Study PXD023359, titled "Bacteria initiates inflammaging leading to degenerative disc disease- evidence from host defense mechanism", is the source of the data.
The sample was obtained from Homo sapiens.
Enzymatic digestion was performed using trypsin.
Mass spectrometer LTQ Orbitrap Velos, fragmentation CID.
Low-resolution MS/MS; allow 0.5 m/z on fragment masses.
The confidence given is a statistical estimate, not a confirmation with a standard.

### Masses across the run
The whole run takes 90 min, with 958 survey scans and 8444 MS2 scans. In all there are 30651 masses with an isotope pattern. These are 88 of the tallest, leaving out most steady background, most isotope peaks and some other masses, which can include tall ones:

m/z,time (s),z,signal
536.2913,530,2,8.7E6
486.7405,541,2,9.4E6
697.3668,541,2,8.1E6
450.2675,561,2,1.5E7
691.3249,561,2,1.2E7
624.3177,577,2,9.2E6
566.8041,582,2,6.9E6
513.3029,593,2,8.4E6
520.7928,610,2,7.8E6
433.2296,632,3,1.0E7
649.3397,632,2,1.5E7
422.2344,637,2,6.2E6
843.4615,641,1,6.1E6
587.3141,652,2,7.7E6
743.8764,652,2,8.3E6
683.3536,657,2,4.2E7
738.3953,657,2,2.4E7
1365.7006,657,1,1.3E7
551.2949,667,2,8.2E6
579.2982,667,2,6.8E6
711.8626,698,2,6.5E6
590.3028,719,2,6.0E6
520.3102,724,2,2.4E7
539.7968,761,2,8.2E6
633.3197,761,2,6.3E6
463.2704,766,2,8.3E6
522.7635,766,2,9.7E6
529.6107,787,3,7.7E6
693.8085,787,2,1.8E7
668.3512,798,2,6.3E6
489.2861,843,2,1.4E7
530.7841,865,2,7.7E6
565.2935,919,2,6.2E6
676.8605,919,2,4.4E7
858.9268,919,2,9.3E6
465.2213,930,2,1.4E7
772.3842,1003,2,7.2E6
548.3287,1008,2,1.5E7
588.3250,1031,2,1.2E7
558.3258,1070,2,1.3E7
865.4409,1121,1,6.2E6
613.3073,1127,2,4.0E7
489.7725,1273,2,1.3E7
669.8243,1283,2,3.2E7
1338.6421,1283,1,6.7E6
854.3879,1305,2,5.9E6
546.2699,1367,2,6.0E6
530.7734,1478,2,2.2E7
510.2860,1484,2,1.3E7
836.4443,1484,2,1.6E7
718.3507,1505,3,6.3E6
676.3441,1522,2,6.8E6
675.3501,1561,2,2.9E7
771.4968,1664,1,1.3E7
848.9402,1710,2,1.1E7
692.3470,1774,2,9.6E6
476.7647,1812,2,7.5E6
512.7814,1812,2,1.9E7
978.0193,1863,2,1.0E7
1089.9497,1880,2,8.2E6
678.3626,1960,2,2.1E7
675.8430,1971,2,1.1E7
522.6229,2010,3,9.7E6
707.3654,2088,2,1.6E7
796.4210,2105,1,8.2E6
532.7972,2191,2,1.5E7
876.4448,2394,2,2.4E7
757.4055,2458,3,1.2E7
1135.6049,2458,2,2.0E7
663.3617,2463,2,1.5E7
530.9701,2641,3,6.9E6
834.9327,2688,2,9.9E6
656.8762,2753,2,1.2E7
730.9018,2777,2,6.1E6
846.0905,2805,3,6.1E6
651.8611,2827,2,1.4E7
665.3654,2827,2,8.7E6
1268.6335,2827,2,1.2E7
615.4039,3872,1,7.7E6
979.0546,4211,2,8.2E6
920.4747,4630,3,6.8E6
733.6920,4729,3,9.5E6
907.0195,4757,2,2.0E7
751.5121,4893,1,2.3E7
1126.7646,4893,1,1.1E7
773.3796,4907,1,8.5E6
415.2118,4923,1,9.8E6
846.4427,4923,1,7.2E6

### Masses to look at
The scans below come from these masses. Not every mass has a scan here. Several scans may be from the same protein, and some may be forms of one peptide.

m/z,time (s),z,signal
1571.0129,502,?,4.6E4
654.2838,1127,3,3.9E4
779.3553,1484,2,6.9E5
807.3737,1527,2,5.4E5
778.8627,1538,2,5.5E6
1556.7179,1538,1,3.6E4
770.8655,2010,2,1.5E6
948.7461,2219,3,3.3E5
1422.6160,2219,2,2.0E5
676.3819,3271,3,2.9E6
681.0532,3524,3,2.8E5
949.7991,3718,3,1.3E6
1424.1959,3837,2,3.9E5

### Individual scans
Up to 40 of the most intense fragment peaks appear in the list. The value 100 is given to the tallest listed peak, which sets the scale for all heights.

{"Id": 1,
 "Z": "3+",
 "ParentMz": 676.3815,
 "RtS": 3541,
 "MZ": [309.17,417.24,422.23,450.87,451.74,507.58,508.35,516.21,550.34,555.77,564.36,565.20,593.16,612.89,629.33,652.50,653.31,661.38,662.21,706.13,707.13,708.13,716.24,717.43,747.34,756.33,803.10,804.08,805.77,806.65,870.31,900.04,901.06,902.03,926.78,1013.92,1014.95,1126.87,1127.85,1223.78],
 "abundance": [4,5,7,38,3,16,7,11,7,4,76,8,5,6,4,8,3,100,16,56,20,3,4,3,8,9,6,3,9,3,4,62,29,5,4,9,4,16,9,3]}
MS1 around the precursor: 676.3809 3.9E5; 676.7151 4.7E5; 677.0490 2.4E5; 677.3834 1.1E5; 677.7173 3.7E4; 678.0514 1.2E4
Ion assignments: 417.24 is y3, 450.87 is b8++ or y8++, 507.58 is b9++ or y9++, 516.21 is y4, 564.36 is y10++ or b10++, 593.16 is b5, 629.33 is y5, 661.38 is y12++, 706.13 is b6, 707.13 is b6 isotope, 716.24 is y6, 747.34 is b14-H2O++, 756.33 is b14++, 805.77 is b15++, 870.31 is b16++, 900.04 is y8 or b8, 926.78 is b17++
Peptide matches:
  NHLVEIPPNLPSSLVELR | 0.99
From: Biglycan (BGN, P21810)

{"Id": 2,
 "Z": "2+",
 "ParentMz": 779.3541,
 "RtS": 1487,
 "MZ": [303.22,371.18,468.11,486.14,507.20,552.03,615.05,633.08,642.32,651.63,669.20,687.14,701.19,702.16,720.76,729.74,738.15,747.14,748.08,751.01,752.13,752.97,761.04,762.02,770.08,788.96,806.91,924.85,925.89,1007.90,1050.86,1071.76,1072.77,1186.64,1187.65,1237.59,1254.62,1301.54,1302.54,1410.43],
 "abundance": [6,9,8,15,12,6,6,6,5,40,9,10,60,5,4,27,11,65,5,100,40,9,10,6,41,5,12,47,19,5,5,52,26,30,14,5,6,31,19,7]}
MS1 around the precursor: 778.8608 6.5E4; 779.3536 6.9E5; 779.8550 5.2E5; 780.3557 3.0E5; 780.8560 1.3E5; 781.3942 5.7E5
Ion assignments: 303.22 is y3, 371.18 is b4, 468.11 is b5-H2O, 486.14 is b5, 507.20 is y5, 633.08 is b6, 651.63 is y11++, 701.19 is y12++, 720.76 is y13-H2O++, 729.74 is y13++, 751.01 is y7, 752.13 is y7 isotope, 770.08 is precursor-H2O++, 1237.59 is b11-H2O
Peptide matches:
  VGVN[Deamidated]DFC[Propionamide]PM[Oxidation]GFGVK | 0.85
  VGVN[Deamidated]DFC[Propionamide]P[Oxidation]MGFGVK | 0.10
Too few site-determining ions to place the modification firmly.
From: Biglycan (BGN, P21810)

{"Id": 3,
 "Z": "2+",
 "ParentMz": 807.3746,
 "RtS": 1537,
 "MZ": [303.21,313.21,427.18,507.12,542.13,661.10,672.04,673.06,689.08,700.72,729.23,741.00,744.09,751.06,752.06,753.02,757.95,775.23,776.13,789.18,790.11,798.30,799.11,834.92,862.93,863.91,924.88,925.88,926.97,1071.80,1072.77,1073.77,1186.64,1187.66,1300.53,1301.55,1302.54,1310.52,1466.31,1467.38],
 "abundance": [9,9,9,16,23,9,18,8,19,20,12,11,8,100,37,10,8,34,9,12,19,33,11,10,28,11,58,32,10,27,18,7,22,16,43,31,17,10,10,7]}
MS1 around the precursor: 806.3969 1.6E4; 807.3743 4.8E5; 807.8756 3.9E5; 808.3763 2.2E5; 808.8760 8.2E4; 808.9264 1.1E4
Relative to scan 2, this peptide measures about 56.04 Da heavier. Recurring here: that scan's y3, y5, y7 and y12++. Moved by the same mass: that scan's b4 to 427.18, b5 to 542.13, b6 to 689.08.
Ion assignments: 303.21 is y3, 313.21 is b3, 427.18 is b4, 507.12 is y5, 542.13 is b5, 661.10 is a6, 672.04 is b6-NH3, 673.06 is b6-NH3 isotope, 689.08 is b6, 700.72 is y12++, 729.23 is y13++, 751.06 is y7, 752.06 is y7 isotope, 798.30 is precursor-H2O++
Peptide matches:
  [Carbamidomethyl]-VGVNDFC[Propionamide]PM[Oxidation]GFGVK | 0.65
  [Carbamidomethyl]-VGVNDFC[Propionamide]P[Oxidation]MGFGVK | 0.05
  anything else | 0.30
Too few site-determining ions to place the modification firmly.
From: Biglycan (BGN, P21810), if the peptide is right

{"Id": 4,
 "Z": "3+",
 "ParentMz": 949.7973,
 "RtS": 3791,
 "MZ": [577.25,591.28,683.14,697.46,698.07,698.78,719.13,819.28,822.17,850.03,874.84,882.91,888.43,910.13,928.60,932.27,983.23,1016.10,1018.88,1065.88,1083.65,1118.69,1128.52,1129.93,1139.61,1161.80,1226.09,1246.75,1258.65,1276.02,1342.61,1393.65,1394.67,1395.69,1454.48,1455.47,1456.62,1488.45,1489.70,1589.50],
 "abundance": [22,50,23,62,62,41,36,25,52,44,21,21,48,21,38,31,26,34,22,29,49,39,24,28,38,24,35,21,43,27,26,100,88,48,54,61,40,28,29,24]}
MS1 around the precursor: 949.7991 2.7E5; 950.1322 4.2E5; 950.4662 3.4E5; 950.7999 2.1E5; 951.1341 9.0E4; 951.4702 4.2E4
Ion assignments: nothing assigned
Peptide matches: none found

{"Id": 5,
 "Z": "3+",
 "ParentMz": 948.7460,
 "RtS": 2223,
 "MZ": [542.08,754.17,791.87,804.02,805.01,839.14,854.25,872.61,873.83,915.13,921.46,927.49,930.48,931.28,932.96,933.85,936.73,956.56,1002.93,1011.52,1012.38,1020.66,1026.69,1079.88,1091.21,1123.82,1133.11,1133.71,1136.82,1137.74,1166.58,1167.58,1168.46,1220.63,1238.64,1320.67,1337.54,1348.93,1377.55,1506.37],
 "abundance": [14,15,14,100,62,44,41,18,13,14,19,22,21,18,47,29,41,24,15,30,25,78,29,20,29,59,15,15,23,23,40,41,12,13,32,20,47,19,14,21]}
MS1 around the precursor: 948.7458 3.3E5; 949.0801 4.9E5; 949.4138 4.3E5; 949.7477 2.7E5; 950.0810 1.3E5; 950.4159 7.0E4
Ion assignments: 754.17 is b13++, 854.25 is b15++, 921.46 is b7-H2O, 956.56 is b17++, 1133.71 is b21++, 1167.58 is b10, 1168.46 is b10 isotope, 1377.55 is b12
Peptide matches:
  NM[Oxidation]NC[Propionamide]IEM[Oxidation]GGNPLENSGFEPGAFDGLK | 0.90
From: Biglycan (BGN, P21810)

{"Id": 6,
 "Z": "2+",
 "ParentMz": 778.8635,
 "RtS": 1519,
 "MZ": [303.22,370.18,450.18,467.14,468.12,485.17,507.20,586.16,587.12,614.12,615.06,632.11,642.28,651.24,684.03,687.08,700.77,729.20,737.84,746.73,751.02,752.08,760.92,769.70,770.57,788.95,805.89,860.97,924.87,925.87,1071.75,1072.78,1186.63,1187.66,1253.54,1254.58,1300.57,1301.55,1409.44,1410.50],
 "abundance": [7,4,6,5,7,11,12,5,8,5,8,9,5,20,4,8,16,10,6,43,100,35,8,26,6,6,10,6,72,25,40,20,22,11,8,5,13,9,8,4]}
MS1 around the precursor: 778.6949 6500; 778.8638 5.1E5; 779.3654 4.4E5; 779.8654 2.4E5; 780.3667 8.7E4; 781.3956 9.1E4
Relative to scan 2, the neutral mass is about 0.98 Da lighter. Recurring here: that scan's y3, y5, y7, y11++ and y12++.
Ion assignments: 303.22 is y3, 370.18 is b4, 450.18 is y4, 467.14 is b5-H2O, 468.12 is b5-NH3, 485.17 is b5, 507.20 is y5, 614.12 is b6-H2O, 615.06 is b6-NH3, 632.11 is b6, 642.28 is y11-H2O++, 651.24 is y11++, 700.77 is y12++, 729.20 is y13++, 751.02 is y7, 752.08 is y7 isotope, 769.70 is precursor-H2O++
Peptide matches:
  VGVNDFC[Propionamide]PM[Oxidation]GFGVK | 0.99
From: Biglycan (BGN, P21810)

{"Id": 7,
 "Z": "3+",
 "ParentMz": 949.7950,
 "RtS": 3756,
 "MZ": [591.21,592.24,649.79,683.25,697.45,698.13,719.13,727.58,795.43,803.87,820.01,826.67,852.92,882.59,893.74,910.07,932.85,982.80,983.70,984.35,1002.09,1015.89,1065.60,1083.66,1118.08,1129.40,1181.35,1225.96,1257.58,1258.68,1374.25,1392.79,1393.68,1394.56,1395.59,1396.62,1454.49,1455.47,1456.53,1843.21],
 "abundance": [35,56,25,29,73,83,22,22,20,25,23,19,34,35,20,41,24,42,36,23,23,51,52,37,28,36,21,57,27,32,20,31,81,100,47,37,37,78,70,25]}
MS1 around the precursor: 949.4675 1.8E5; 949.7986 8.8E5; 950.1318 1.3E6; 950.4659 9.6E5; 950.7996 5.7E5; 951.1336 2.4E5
Ion assignments: 591.21 is y5, 697.45 is y11++, 719.13 is b13-H2O++ or y6, 727.58 is b13++, 795.43 is y13++, 852.92 is y14++, 882.59 is b8, 910.07 is y15++, 1015.89 is b17++, 1083.66 is y18++, 1129.40 is b19++, 1225.96 is y21++, 1258.68 is b11, 1393.68 is y11
Peptide matches:
  AYYNGISLFNN[Deamidated]PVPYWEVQPATFR | 0.70
  AYYNGISLFN[Deamidated]NPVPYWEVQPATFR | 0.15
  anything else | 0.15
Too few site-determining ions to place the modification firmly.
From: Biglycan (BGN, P21810)

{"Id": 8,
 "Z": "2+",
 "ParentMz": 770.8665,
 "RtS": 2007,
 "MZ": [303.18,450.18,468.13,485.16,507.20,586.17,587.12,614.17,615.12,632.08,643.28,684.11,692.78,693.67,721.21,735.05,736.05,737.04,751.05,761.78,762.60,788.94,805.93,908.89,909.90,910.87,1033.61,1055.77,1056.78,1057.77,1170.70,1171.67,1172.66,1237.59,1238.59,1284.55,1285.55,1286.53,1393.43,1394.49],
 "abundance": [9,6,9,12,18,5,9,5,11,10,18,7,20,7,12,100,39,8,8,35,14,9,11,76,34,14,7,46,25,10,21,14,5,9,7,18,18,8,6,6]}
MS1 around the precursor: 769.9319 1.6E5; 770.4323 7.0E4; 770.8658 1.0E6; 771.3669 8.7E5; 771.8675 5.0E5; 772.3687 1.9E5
Compared with scan 6, this peptide measures about 15.99 Da lighter. Shared peaks include that scan's b5, b6, y3, y4 and y5. Shifted by that mass, divided by the ion's charge: scan 6's y7 to 735.05, y11++ to 643.28, y12++ to 692.78, y13++ to 721.21.
Ion assignments: 303.18 is y3, 450.18 is y4, 468.13 is b5-NH3, 485.16 is b5, 507.20 is y5, 586.17 is y10++, 614.17 is b6-H2O, 615.12 is b6-NH3, 632.08 is b6, 643.28 is y11++, 692.78 is y12++, 721.21 is y13++, 735.05 is y7, 736.05 is y7 isotope, 761.78 is precursor-H2O++
Peptide matches:
  VGVNDFC[Propionamide]PMGFGVK | 0.99
From: Biglycan (BGN, P21810)

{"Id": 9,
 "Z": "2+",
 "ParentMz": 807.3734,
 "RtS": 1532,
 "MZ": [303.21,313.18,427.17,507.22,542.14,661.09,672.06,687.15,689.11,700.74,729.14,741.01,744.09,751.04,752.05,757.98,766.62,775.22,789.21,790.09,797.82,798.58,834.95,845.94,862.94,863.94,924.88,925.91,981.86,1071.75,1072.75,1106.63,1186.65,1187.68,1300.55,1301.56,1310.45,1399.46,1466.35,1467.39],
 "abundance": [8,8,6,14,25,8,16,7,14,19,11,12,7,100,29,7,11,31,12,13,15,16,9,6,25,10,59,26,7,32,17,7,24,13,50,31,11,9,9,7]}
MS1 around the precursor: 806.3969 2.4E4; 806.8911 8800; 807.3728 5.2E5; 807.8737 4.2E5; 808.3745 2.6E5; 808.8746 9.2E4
Compared with scan 6, the neutral mass is about 57.02 Da heavier. Recurring here: scan 6's y3, y5, y7, y12++ and y13++. Shifted by that mass: that scan's b4 to 427.17, b5 to 542.14, b6 to 689.11.
Ion assignments: 303.21 is y3, 313.18 is b3, 427.17 is b4, 507.22 is y5, 542.14 is b5, 661.09 is a6, 672.06 is b6-NH3, 689.11 is b6, 700.74 is y12++, 729.14 is y13++, 751.04 is y7, 752.05 is y7 isotope, 798.58 is precursor-H2O++
Peptide matches:
  [Carbamidomethyl]-VGVNDFC[Propionamide]PM[Oxidation]GFGVK | 0.60
  [Carbamidomethyl]-VGVNDFC[Propionamide]P[Oxidation]MGFGVK | 0.05
  anything else | 0.35
Too few site-determining ions to place the modification firmly.
From: Biglycan (BGN, P21810), if the peptide is right

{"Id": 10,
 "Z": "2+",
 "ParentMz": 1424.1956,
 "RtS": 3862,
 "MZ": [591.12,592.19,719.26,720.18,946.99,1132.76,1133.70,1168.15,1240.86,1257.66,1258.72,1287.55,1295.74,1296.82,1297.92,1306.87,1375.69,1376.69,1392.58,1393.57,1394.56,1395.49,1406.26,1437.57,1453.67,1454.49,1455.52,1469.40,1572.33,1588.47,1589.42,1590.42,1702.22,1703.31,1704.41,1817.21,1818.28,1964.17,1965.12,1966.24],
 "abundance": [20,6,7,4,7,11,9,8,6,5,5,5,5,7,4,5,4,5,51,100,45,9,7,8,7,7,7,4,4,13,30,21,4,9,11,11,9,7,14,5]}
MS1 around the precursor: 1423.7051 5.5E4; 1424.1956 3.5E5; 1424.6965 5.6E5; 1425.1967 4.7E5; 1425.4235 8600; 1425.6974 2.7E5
Ion assignments: 591.12 is y5, 592.19 is y5 isotope, 719.26 is y6, 1168.15 is y20++, 1375.69 is y11-H2O, 1376.69 is y11-NH3, 1393.57 is y11, 1394.56 is y11 isotope, 1437.57 is b13-NH3, 1454.49 is b13, 1455.52 is b13 isotope, 1589.42 is y13, 1590.42 is y13 isotope, 1965.12 is y16, 1966.24 is y16 isotope
Peptide matches:
  AYYN[Deamidated]GISLFNNPVPYWEVQPATFR | 0.50
  AYYNGISLFNNPVPYWEVQPATFR at M+1 | 0.35
  anything else | 0.15
From: Biglycan (BGN, P21810)

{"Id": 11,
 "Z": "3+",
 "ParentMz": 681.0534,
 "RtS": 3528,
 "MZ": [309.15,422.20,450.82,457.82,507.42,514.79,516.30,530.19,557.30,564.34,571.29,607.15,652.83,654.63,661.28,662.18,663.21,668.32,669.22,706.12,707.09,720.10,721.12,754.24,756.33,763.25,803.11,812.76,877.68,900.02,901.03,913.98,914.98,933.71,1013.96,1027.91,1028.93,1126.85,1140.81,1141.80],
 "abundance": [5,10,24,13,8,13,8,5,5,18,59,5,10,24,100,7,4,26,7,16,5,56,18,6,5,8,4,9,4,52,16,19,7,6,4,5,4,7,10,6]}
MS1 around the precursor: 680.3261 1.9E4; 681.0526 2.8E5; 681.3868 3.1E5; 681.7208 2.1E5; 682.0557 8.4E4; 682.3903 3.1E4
Compared with scan 1, this peptide measures about 14.02 Da heavier. Recurring here: that scan's y4 and y12++. Shifted by that mass, divided by the ion's charge: scan 1's b5 to 607.15, b6 to 720.10, b14++ to 763.25, b15++ to 812.76, b16++ to 877.68.
Ion assignments: 450.82 is y8++, 457.82 is b8++, 507.42 is y9++, 514.79 is b9++, 516.30 is y4, 564.34 is y10++, 571.29 is b10++, 607.15 is b5, 652.83 is y12-NH3++ or y12-H2O++, 654.63 is b12-H2O++ or b12-NH3++, 661.28 is y12++, 720.10 is b6, 721.12 is b6 isotope, 754.24 is b14-H2O++, 763.25 is b14++, 812.76 is b15++, 877.68 is b16++, 900.02 is y8, 901.03 is y8 isotope
Peptide matches:
  NHLVE[Methyl]IPPNLPSSLVELR | 0.80
  anything else | 0.20
From: Biglycan (BGN, P21810), if the peptide is right

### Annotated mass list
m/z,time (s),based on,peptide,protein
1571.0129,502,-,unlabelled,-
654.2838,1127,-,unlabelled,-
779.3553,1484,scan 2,VGVN[Deamidated]DFC[Propionamide]PM[Oxidation]GFGVK (site uncertain),BGN
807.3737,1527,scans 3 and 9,[Carbamidomethyl]-VGVNDFC[Propionamide]PM[Oxidation]GFGVK (uncertain),"BGN, if the peptide is right"
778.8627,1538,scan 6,VGVNDFC[Propionamide]PM[Oxidation]GFGVK,BGN
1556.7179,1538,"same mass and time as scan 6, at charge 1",VGVNDFC[Propionamide]PM[Oxidation]GFGVK,BGN
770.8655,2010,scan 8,VGVNDFC[Propionamide]PMGFGVK,BGN
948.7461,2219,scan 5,NM[Oxidation]NC[Propionamide]IEM[Oxidation]GGNPLENSGFEPGAFDGLK,BGN
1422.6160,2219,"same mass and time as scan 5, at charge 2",NM[Oxidation]NC[Propionamide]IEM[Oxidation]GGNPLENSGFEPGAFDGLK,BGN
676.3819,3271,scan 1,NHLVEIPPNLPSSLVELR,BGN
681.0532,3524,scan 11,NHLVE[Methyl]IPPNLPSSLVELR (uncertain),"BGN, if the peptide is right"
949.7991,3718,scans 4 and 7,AYYNGISLFNN[Deamidated]PVPYWEVQPATFR (site uncertain),BGN
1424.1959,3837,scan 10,AYYN[Deamidated]GISLFNNPVPYWEVQPATFR (modification uncertain),BGN

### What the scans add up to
- Scans 1, 2, 5, 6, 7, 8 and 10: 4 peptides of Biglycan (BGN, P21810). These scans cover residues 148-165, 184-209, 315-328 and 330-353 of its 368 residues. Scans 3, 9 and 11 may belong here too.